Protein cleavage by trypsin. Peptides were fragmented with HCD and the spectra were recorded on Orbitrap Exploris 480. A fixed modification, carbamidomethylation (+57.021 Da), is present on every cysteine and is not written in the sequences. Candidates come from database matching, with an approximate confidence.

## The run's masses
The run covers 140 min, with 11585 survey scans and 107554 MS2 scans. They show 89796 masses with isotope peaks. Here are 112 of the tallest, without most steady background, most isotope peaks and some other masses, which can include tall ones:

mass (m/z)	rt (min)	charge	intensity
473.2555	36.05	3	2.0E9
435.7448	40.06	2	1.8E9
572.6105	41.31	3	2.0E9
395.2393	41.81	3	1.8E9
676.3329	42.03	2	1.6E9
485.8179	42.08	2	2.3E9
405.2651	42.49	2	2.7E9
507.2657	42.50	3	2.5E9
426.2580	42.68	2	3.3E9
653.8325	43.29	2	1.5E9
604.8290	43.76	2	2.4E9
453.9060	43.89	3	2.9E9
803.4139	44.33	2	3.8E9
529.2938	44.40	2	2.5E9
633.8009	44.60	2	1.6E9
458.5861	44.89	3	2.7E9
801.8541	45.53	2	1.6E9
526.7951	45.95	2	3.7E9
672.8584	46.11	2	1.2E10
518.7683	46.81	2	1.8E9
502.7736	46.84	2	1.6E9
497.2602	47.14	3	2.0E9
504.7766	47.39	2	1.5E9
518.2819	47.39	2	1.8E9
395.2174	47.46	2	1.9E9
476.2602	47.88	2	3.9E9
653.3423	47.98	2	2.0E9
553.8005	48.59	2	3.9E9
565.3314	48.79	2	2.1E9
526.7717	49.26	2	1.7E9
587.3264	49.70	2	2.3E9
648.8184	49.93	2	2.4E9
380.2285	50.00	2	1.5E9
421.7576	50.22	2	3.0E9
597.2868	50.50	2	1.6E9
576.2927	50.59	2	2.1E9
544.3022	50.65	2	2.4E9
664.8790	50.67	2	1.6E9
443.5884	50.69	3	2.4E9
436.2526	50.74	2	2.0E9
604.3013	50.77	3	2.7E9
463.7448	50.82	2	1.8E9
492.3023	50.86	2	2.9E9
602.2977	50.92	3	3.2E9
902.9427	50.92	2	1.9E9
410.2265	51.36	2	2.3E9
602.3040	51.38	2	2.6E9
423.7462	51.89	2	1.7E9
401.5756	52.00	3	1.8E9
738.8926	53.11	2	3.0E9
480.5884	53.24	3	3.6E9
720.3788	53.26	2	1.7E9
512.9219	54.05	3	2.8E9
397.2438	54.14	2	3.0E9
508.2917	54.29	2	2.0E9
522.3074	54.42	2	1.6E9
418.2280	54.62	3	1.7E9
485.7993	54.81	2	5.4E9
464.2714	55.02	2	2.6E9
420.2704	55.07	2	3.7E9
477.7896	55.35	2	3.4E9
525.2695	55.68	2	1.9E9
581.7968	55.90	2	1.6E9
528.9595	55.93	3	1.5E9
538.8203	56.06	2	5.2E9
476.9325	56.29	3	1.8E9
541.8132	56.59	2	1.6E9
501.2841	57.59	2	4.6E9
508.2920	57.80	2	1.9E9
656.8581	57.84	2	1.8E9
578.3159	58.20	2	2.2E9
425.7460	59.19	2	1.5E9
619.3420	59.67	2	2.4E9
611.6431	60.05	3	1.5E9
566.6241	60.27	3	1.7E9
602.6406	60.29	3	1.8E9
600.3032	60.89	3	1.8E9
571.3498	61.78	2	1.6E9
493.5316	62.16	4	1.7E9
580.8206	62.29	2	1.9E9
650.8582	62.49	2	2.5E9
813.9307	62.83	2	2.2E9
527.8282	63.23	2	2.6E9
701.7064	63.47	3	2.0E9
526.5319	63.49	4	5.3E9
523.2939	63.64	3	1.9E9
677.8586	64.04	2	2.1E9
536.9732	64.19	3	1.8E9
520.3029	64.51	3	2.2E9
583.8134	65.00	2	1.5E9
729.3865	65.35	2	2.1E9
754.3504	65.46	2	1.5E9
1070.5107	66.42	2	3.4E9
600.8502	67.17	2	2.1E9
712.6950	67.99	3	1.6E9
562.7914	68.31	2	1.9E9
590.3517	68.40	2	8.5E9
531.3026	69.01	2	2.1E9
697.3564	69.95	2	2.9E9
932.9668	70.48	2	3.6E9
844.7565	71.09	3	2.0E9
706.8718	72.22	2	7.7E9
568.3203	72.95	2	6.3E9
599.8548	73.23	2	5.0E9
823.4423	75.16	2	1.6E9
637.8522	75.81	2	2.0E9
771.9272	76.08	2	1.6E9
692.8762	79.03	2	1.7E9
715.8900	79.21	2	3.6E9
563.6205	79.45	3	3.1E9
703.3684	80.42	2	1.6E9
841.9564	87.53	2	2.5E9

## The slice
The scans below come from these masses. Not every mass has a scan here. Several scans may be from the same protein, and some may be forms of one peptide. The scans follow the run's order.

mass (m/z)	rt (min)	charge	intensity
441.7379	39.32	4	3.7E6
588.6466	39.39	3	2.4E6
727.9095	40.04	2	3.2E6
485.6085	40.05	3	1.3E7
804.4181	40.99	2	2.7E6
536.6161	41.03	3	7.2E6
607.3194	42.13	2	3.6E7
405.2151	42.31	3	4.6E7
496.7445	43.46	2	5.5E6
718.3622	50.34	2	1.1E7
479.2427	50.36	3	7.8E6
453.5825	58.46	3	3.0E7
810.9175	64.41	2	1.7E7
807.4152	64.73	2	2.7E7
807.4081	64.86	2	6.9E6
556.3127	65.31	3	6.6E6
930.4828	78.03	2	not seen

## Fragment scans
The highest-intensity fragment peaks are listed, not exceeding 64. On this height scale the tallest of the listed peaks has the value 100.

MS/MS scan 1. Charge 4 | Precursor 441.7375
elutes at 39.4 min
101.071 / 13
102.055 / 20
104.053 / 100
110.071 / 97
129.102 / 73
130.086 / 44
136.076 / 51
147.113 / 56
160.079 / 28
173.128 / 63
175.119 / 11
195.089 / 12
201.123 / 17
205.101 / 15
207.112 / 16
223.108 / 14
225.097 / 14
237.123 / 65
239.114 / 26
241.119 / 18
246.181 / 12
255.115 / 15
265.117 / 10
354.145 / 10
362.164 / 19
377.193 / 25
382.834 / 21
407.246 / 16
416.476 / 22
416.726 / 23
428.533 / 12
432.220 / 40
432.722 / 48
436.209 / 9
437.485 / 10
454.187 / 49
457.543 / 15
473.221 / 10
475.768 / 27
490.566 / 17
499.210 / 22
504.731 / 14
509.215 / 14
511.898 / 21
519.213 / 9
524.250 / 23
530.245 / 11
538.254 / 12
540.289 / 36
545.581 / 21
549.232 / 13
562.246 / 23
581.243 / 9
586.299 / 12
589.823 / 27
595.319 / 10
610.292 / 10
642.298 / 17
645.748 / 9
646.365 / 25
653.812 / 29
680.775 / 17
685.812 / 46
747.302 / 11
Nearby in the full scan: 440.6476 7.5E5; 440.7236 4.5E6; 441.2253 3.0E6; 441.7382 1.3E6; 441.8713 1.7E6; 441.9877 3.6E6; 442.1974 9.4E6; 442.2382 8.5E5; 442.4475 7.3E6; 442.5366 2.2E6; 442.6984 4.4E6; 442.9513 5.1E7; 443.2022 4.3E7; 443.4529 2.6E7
Candidate peptides:
1) THAYLVEHTNAPVRR (0.99)
Source protein: AAA domain-containing protein (BILFYP9_01570, A0A6N2TKM1, Bacteroides intestinalis)
Fragment ions:
102.06	imm(E)
110.07	imm(H)
136.08	imm(Y)
175.12	y1
239.11	b2
416.48	y14++++
416.73	y14++++ 13C
437.49	precursor-NH3++++
475.77	y8++
540.29	y9++
586.30	b5
589.82	y10++
610.29	b11-H2O++
646.37	y11++

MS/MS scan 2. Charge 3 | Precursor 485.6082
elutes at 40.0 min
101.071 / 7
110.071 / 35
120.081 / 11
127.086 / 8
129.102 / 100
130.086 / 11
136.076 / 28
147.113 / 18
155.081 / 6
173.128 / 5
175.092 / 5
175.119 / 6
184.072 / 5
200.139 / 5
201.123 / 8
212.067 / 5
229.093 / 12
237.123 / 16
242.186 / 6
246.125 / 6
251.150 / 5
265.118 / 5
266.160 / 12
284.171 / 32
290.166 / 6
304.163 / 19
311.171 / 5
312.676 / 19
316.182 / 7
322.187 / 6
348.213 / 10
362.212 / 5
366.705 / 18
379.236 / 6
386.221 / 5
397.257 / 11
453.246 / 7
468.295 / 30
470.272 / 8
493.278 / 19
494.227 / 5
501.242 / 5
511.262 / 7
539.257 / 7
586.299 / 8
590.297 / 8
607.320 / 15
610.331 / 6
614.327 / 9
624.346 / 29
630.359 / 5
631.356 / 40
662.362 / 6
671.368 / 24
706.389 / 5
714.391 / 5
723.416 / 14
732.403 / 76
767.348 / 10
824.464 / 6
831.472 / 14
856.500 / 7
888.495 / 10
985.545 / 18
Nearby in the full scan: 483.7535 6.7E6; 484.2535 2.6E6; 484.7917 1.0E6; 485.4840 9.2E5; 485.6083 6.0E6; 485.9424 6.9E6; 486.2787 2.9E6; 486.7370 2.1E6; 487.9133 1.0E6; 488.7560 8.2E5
Candidate peptides:
1) IKNNPGVTYALHK (0.99)
Source protein: AAA domain-containing protein (BILFYP9_01570, A0A6N2TKM1, Bacteroides intestinalis)
Fragment ions:
110.07	imm(H)
127.09	internal PG-CO
129.10	y1-H2O
130.09	y1-NH3
136.08	imm(Y)
147.11	y1
155.08	internal PG
173.13	internal VT-CO
201.12	internal VT
229.09	internal NN
237.12	internal TY-CO
242.19	b2
251.15	internal LH
265.12	internal TY
266.16	y2-H2O
284.17	y2
304.16	b6-NH3++
312.68	b6++
316.18	y5++
322.19	internal ALH
362.21	b7++
366.71	y6++
397.26	y3
453.25	b4-NH3
468.30	y4
470.27	b4
493.28	y9++
607.32	y11++
614.33	y5-NH3
624.35	b6
631.36	y5
662.36	y12-H2O++
671.37	y12++
706.39	b7-NH3
714.39	y6-H2O
723.42	b7
732.40	y6
824.46	b8
831.47	y7
888.50	y8
985.55	y9

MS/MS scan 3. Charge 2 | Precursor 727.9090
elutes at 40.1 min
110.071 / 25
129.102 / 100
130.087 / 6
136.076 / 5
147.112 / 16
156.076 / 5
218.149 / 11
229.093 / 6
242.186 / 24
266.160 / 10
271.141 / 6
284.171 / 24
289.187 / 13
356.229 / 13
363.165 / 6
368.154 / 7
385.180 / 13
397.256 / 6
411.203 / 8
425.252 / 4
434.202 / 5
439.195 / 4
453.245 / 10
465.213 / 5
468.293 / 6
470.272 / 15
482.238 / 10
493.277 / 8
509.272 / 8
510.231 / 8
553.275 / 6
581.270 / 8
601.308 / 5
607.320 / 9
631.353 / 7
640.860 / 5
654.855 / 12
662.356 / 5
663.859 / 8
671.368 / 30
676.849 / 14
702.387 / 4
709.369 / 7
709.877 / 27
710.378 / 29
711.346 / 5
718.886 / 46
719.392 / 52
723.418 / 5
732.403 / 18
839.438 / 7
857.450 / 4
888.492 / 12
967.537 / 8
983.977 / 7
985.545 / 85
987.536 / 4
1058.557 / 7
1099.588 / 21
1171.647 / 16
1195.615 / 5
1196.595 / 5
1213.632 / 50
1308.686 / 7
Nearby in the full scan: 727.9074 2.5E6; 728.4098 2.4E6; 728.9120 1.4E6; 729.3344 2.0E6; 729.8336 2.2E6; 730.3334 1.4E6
The same neutral mass as scan 2, in a different charge state and at about the same time. Recurring here: that scan's y4, y5, y6, y8, y9, y9++, y11++ and y12++.
Candidate peptides:
1) IKNNPGVTYALHK (0.99)
Source protein: AAA domain-containing protein (BILFYP9_01570, A0A6N2TKM1, Bacteroides intestinalis)
Fragment ions:
110.07	imm(H)
129.10	y1-H2O
130.09	y1-NH3
136.08	imm(Y)
147.11	y1
229.09	internal NN
242.19	b2
266.16	y2-H2O
284.17	y2
356.23	b3
397.26	y3
453.25	b4-NH3
468.29	y4
470.27	b4
493.28	y9++
607.32	y11++
631.35	y5
654.86	b12++
662.36	y12-H2O++
671.37	y12++
719.39	precursor-NH3++
723.42	b7
732.40	y6
888.49	y8
967.54	y9-H2O
985.55	y9
1058.56	b10
1099.59	y10
1171.65	b11
1195.62	y11-H2O
1196.60	y11-NH3
1213.63	y11

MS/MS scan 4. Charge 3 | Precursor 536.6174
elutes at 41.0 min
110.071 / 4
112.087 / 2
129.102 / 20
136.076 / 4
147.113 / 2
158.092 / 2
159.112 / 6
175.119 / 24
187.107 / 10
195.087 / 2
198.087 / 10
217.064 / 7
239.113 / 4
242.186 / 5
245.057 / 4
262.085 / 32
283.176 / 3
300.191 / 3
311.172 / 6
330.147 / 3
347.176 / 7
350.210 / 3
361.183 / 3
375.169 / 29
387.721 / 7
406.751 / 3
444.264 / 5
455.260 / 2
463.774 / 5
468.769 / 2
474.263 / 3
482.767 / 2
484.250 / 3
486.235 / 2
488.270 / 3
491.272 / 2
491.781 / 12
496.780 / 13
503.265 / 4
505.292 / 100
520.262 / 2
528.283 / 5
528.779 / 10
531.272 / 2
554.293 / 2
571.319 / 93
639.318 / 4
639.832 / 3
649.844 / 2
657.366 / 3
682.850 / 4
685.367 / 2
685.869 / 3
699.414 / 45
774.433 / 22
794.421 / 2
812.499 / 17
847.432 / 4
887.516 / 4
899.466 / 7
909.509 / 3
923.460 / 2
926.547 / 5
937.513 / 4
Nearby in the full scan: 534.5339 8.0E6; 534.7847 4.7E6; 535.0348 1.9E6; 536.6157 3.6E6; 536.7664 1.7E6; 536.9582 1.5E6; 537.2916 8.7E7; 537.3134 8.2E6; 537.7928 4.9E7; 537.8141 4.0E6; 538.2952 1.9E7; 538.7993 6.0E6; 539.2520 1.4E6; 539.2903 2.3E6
Candidate peptides:
1) THAYLVEHTNAPVR (0.90)
Source protein: AAA domain-containing protein (BILFYP9_01570, A0A6N2TKM1, Bacteroides intestinalis)
Fragment ions:
110.07	imm(H)
112.09	imm(R-NH3)
136.08	imm(Y)
158.09	y1-NH3
175.12	y1
239.11	b2
649.84	y11++
657.37	y6
685.37	b6
794.42	y7
923.46	y8
Looks chimeric with: M[+15.9949]NIKPLADR [z=2] - b2 262.09, y3 361.18, b3 375.17, y4 474.26, b4 503.27, y5 571.32, y6 699.41, y7 812.50, b8 899.47

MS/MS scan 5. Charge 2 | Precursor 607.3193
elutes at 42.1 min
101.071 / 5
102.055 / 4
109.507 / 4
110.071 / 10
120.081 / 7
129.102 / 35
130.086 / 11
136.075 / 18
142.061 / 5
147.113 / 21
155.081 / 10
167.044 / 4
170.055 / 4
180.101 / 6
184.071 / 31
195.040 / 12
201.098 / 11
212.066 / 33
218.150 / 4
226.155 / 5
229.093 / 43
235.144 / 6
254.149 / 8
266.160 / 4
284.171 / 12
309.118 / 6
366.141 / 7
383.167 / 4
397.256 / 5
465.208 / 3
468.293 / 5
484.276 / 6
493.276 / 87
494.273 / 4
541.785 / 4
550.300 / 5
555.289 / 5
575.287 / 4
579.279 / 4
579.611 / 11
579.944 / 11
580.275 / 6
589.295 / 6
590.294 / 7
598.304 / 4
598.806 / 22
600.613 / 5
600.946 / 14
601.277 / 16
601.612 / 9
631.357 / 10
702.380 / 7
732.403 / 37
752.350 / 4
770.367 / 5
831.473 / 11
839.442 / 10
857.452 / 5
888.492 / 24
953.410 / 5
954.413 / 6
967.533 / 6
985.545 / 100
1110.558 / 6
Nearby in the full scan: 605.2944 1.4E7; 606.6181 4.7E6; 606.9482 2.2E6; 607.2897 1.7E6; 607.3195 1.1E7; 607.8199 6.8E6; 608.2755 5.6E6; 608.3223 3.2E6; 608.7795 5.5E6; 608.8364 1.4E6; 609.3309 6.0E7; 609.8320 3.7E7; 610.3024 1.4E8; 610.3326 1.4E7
Compared with scan 2, this peptide measures about 241.18 Da lighter. The peaks in common include scan 2's y3, y4, y5, y6, y7, y8, y9 and y9++. Moved by the same mass: scan 2's b4 to 229.09 (b2 here), b6 to 383.17 (b4 here).
Candidate peptides:
1) NNPGVTYALHK (0.99)
Source protein: AAA domain-containing protein (BILFYP9_01570, A0A6N2TKM1, Bacteroides intestinalis)
Fragment ions:
110.07	imm(H)
129.10	y1-H2O
130.09	y1-NH3
136.08	imm(Y)
147.11	y1
155.08	internal PG
201.10	a2
212.07	b2-NH3
229.09	b2
254.15	internal PGV
266.16	y2-H2O
284.17	y2
309.12	b3-NH3
366.14	b4-NH3
383.17	b4
397.26	y3
465.21	b5-NH3
468.29	y4
484.28	y9-H2O++
493.28	y9++
541.79	y10-NH3++
550.30	y10++
589.30	internal PGVTYA
598.81	precursor-NH3++
631.36	y5
732.40	y6
831.47	y7
888.49	y8
967.53	y9-H2O
985.55	y9

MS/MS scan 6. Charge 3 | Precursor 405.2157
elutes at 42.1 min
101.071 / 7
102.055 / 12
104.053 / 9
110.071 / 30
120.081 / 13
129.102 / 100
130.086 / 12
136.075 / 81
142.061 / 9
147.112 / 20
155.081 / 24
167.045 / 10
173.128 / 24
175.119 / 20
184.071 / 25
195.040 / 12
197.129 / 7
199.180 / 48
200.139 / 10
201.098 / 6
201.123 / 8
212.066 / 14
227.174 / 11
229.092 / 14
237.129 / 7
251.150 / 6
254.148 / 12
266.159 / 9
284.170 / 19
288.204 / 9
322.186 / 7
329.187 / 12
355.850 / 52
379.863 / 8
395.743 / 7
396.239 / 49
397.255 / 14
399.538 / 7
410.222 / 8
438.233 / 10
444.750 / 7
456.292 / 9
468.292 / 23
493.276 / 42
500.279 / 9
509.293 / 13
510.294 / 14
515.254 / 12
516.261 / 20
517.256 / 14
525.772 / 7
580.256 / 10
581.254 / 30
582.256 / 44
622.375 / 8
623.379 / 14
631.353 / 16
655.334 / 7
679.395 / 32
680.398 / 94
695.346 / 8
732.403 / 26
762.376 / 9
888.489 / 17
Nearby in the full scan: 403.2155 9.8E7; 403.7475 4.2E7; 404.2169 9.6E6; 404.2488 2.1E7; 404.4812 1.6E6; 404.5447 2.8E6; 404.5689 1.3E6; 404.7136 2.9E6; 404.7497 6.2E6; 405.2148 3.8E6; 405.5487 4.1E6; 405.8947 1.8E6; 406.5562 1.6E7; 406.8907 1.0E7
The same neutral mass as scan 5, in a different charge state and at about the same time. Shared peaks include that scan's y1, y2, y3, y4, y5, y6, y8 and y9++.
Candidate peptides:
1) NNPGVTYALHK (0.99)
Source protein: AAA domain-containing protein (BILFYP9_01570, A0A6N2TKM1, Bacteroides intestinalis)
Fragment ions:
110.07	imm(H)
129.10	y1-H2O
130.09	y1-NH3
136.08	imm(Y)
147.11	y1
201.10	a2
212.07	b2-NH3
229.09	b2
254.15	internal PGV
266.16	y2-H2O
284.17	y2
322.19	internal ALH
329.19	y9+++
397.26	y3
399.54	precursor-NH3+++
444.75	y8++
468.29	y4
493.28	y9++
631.35	y5
732.40	y6
888.49	y8

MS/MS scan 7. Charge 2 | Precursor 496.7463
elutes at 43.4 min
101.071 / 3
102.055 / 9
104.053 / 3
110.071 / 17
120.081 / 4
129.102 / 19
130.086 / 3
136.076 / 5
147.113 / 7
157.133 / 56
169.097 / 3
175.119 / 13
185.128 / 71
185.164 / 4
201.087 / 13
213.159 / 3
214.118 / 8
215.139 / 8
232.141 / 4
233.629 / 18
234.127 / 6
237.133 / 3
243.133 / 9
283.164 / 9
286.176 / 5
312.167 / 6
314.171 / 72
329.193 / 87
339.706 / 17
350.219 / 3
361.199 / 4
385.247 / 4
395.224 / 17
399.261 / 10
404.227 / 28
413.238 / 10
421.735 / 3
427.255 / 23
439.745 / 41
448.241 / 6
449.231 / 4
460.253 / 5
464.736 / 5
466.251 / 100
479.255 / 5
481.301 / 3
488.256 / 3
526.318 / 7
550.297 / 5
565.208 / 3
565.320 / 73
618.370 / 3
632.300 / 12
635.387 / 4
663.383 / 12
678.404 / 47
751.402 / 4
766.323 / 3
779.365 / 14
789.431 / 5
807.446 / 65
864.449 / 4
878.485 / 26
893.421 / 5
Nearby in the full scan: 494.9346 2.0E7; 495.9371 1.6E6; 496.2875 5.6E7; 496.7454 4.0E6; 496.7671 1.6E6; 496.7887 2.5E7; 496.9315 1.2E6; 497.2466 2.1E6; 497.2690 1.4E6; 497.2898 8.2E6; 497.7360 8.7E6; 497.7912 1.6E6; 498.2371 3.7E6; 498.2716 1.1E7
Candidate peptides:
1) VNFGDSTPR (0.90)
Source protein: Carbohydrate-binding protein (EAJ06_22910, A0A4Q5GYJ3, Bacteroides intestinalis)
Fragment ions:
120.08	imm(F)
175.12	y1
214.12	b2
460.25	y4
632.30	y6
779.37	y7
893.42	y8
Looks chimeric with: LAELVHPGR [z=2] - b2 185.13, y2 232.14, b3 314.17, y3 329.19, b4 427.26, y4 466.25, y5 565.32, b6 663.38, y6 678.40, y7 807.45, y8 878.49

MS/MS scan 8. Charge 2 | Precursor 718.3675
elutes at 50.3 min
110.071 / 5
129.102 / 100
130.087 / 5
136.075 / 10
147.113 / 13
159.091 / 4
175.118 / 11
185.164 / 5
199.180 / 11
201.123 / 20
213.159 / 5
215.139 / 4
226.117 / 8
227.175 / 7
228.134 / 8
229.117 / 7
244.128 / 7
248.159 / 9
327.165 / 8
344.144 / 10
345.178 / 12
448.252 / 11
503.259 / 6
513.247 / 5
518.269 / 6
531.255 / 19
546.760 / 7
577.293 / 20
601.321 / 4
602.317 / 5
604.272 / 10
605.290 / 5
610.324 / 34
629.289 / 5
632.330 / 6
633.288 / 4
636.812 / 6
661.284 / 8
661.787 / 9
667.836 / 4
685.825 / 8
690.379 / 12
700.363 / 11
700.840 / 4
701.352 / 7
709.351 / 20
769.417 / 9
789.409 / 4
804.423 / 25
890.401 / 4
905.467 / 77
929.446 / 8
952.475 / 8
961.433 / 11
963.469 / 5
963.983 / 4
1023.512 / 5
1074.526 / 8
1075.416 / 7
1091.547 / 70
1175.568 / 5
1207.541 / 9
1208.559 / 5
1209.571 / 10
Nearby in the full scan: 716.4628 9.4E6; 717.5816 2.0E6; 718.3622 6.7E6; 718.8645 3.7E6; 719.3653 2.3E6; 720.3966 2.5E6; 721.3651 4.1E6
Candidate peptides:
1) TDKWTNIESSVR (0.90)
Source protein: Carbohydrate-binding protein (EAJ06_22910, A0A4Q5GYJ3, Bacteroides intestinalis)
Fragment ions:
159.09	imm(W)
175.12	y1
228.13	internal NI
244.13	internal DK
327.17	b3-H2O
345.18	b3
448.25	y4
503.26	a4
513.25	b4-H2O
531.26	b4
577.29	y5
601.32	y10-H2O++
610.32	y10++
667.84	y11++
690.38	y6
709.35	precursor-H2O++
804.42	y7
905.47	y8
1074.53	y9-NH3
1091.55	y9

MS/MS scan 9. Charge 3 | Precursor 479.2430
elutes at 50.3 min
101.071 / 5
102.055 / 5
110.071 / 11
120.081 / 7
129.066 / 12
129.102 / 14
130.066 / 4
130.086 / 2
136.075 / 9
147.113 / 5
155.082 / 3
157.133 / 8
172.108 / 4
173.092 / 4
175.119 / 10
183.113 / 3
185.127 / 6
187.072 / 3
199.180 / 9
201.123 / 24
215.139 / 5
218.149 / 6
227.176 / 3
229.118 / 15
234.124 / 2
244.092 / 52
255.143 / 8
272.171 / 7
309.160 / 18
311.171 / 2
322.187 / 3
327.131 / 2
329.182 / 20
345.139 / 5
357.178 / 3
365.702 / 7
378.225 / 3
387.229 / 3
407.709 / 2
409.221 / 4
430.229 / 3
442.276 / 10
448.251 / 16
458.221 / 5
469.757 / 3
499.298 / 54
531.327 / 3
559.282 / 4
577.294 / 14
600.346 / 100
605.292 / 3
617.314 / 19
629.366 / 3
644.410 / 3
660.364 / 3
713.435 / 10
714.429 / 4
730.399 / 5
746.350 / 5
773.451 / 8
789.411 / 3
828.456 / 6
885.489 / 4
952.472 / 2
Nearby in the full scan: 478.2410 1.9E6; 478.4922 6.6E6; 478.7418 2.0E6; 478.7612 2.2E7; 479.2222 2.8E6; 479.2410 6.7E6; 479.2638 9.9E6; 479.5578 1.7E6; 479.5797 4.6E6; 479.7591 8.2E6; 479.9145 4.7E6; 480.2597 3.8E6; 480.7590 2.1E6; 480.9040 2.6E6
Same neutral mass as scan 8, in a different charge state and at about the same time. Recurring here: scan 8's y1, y4 and y5.
Candidate peptides:
1) TDKWTNIESSVR (0.90)
Source protein: Carbohydrate-binding protein (EAJ06_22910, A0A4Q5GYJ3, Bacteroides intestinalis)
Fragment ions:
102.06	imm(E)
172.11	y3-H2O++
173.09	b3++
175.12	y1
448.25	y4
559.28	y5-H2O
577.29	y5
746.35	b6
Looks chimeric with: AGDITGGLPR [z=2] - b2 129.07, b3 244.09, y2 272.17, b4 357.18, y4 442.28, b5 458.22, y5 499.30, y6 600.35, y7 713.44, y8 828.46

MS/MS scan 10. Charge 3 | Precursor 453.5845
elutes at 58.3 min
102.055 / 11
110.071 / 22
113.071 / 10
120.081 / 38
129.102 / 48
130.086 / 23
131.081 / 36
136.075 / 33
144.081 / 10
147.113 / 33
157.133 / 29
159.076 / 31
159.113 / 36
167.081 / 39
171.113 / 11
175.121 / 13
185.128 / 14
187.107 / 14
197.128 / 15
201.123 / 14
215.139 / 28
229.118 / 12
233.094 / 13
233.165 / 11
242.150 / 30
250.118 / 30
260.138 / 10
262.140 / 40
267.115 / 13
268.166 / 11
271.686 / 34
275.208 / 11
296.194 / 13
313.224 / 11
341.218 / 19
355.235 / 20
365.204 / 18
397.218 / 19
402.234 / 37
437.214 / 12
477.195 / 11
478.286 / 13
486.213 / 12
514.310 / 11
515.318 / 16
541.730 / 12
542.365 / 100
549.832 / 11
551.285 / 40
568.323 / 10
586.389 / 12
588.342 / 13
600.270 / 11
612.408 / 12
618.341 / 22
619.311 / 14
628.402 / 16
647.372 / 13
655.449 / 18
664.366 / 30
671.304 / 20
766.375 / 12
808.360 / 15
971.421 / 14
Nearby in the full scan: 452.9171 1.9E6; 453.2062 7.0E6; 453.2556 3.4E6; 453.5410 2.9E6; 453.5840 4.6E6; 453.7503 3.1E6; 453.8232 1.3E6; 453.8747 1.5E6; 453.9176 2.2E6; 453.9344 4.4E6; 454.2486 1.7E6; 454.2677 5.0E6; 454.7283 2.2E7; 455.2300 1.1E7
Candidate peptides: unassigned

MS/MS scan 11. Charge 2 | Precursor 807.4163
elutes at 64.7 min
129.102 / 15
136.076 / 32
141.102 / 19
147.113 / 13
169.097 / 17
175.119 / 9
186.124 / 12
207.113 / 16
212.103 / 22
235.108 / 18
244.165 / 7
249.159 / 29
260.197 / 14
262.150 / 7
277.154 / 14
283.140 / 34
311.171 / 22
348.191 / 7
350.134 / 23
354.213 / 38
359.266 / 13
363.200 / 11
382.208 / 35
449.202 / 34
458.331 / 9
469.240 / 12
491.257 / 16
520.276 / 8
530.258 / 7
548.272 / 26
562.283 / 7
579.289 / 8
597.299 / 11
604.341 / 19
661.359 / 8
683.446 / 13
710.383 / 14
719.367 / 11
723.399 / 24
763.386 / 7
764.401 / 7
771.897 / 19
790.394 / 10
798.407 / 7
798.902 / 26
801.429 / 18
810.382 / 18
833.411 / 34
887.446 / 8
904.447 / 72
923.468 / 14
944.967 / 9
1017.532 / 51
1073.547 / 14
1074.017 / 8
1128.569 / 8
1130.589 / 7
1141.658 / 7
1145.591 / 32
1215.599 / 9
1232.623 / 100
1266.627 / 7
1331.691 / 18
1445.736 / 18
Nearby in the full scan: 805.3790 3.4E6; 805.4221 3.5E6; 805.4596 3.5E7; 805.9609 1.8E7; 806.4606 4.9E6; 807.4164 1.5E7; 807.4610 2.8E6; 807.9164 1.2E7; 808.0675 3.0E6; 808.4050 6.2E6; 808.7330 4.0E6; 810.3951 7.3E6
Candidate peptides:
1) APNVSQLANDIQTSR (0.99)
Source protein: AAA domain-containing protein (BILFYP9_01570, A0A6N2TKM1, Bacteroides intestinalis)
Fragment ions:
141.10	a2
169.10	b2
175.12	y1
212.10	internal PN
262.15	y2
283.14	b3
311.17	internal PNV
354.21	a4
363.20	y3
382.21	b4
469.24	b5
491.26	y4
579.29	b6-H2O
597.30	b6
604.34	y5
710.38	b7
719.37	y6
763.39	y14-NH3++
764.40	b8-NH3
771.90	y14++
798.41	precursor-H2O++
798.90	precursor-NH3++
833.41	y7
904.45	y8
1017.53	y9
1128.57	y10-NH3
1145.59	y10
1215.60	y11-NH3
1232.62	y11
1331.69	y12
1445.74	y13

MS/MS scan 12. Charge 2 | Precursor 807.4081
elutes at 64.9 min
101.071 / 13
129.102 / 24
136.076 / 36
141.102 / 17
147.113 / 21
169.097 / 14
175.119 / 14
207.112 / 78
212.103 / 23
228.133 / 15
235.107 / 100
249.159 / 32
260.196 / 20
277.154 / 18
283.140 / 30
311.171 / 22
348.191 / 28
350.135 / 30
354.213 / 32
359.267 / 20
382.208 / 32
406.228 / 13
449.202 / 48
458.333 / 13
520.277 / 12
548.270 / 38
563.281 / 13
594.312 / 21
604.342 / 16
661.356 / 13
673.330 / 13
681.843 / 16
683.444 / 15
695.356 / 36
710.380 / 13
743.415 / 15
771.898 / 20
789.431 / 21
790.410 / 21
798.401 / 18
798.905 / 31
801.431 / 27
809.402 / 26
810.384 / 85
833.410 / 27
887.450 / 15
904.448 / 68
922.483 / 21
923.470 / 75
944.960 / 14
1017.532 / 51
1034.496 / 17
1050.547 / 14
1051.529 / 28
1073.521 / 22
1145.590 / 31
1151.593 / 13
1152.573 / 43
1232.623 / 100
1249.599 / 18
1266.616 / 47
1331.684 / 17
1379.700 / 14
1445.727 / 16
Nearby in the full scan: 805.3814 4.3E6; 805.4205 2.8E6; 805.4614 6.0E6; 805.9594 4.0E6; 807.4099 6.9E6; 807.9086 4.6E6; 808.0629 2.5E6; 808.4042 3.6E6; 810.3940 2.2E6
Same precursor as scan 11 and at about the same time. The peaks in common include that scan's y7, y8, y9, y10, y11, y12, y13 and y14++.
Candidate peptides:
1) APNVSQLANDIQTSR (0.90)
Source protein: AAA domain-containing protein (BILFYP9_01570, A0A6N2TKM1, Bacteroides intestinalis)
Fragment ions:
101.07	imm(Q)
141.10	a2
169.10	b2
175.12	y1
283.14	b3
311.17	internal PNV
354.21	a4
382.21	b4
604.34	y5
710.38	b7
771.90	y14++
798.91	precursor-NH3++
833.41	y7
904.45	y8
1017.53	y9
1145.59	y10
1232.62	y11
1331.68	y12
1445.73	y13

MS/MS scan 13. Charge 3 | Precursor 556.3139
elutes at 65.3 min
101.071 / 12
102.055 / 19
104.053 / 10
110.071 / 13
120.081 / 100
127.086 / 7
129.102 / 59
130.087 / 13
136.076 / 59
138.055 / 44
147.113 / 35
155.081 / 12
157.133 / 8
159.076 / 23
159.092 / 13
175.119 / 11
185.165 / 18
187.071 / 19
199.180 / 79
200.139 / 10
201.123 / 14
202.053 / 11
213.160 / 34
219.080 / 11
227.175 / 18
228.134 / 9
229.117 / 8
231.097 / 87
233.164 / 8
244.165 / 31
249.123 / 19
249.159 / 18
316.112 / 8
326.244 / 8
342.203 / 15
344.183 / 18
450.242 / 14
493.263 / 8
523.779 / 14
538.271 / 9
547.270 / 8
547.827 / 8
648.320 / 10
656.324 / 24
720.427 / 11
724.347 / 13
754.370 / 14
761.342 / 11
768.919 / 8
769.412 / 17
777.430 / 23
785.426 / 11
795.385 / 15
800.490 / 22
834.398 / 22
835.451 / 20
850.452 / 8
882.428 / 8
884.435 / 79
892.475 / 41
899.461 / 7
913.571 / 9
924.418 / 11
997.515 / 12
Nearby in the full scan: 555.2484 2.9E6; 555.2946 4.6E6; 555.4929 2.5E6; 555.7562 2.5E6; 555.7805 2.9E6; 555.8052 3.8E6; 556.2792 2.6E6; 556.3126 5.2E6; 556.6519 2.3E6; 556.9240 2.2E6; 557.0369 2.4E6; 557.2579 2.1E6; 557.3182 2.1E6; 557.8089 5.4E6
Candidate peptides:
1) IN[+0.9840]GTNGPVISEIKVPK (0.45)
2) INGTN[+0.9840]GPVISEIKVPK (0.25)
3) something unlisted (0.30)
Same sequence; the site is what is uncertain.
Source protein: Carbohydrate-binding protein (EAJ06_22910, A0A4Q5GYJ3, Bacteroides intestinalis), if the peptide is right
Fragment ions, taking the likeliest candidate:
102.06	imm(E)
129.10	y1-H2O
130.09	y1-NH3
147.11	y1
201.12	a2
229.12	b2
244.17	y2
754.37	b8
768.92	y15-NH3++
777.43	y15++
800.49	y7
913.57	y8

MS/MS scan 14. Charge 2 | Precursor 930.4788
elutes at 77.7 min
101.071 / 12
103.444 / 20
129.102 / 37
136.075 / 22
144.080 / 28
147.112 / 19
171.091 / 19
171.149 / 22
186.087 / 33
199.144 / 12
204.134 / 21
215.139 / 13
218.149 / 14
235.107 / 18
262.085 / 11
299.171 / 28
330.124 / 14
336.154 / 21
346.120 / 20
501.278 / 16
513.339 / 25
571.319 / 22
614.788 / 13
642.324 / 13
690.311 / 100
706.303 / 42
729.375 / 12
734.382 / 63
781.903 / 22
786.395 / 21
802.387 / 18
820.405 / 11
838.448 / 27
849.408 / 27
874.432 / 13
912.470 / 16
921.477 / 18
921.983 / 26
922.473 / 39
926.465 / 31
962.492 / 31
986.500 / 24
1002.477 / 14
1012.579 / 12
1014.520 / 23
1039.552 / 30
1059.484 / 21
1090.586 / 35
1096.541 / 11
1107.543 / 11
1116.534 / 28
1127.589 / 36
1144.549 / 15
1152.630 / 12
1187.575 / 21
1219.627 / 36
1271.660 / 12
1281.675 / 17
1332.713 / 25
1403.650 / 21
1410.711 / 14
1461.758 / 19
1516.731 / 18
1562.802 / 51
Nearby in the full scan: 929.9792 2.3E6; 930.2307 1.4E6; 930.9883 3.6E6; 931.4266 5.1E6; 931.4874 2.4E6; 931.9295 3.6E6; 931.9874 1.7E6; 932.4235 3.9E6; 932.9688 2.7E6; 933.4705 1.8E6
Candidate peptides:
1) AYTLEEILSNHEQIAK picked at isotope +1 (0.99)
Source protein: AAA domain-containing protein (BILFYP9_01570, A0A6N2TKM1, Bacteroides intestinalis)
Fragment ions:
101.07	imm(Q)
129.10	y1-H2O
136.08	imm(Y)
147.11	y1
218.15	y2
235.11	b2
336.15	b3
802.39	b7-H2O
820.41	b7
926.47	y8
1039.55	y9
1152.63	y10
1281.68	y11
1410.71	y12

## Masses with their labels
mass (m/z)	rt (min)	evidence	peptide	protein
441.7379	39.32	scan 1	THAYLVEHTNAPVRR	AAA domain-containing protein (A0A6N2TKM1)
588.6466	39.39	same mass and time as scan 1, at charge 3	THAYLVEHTNAPVRR	AAA domain-containing protein (A0A6N2TKM1)
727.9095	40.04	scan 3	IKNNPGVTYALHK	AAA domain-containing protein (A0A6N2TKM1)
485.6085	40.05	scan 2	IKNNPGVTYALHK	AAA domain-containing protein (A0A6N2TKM1)
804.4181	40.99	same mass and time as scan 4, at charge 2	THAYLVEHTNAPVR	AAA domain-containing protein (A0A6N2TKM1)
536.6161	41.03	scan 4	THAYLVEHTNAPVR	AAA domain-containing protein (A0A6N2TKM1)
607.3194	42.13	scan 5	NNPGVTYALHK	AAA domain-containing protein (A0A6N2TKM1)
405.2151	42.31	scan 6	NNPGVTYALHK	AAA domain-containing protein (A0A6N2TKM1)
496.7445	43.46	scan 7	VNFGDSTPR	Carbohydrate-binding protein (A0A4Q5GYJ3)
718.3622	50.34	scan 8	TDKWTNIESSVR	Carbohydrate-binding protein (A0A4Q5GYJ3)
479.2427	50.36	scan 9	TDKWTNIESSVR	Carbohydrate-binding protein (A0A4Q5GYJ3)
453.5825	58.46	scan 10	unassigned	-
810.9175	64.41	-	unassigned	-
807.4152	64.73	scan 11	APNVSQLANDIQTSR	AAA domain-containing protein (A0A6N2TKM1)
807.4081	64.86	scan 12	APNVSQLANDIQTSR	AAA domain-containing protein (A0A6N2TKM1)
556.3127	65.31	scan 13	IN[+0.9840]GTNGPVISEIKVPK (only a guess)	Carbohydrate-binding protein (A0A4Q5GYJ3), if the peptide is right
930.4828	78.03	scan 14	AYTLEEILSNHEQIAK picked at isotope +1	AAA domain-containing protein (A0A6N2TKM1)

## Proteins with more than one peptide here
- Scans 1, 2, 3, 4, 5, 6, 11, 12 and 14: 6 peptides of AAA domain-containing protein (BILFYP9_01570, A0A6N2TKM1, Bacteroides intestinalis). These scans cover residues 7-21, 164-179, 253-267 and 362-374 of its 392 residues.
- Scans 7, 8 and 9: 2 peptides of Carbohydrate-binding protein (EAJ06_22910, A0A4Q5GYJ3, Bacteroides intestinalis). These scans cover residues 363-371 and 405-416 of its 443 residues. Scan 13 may belong here too.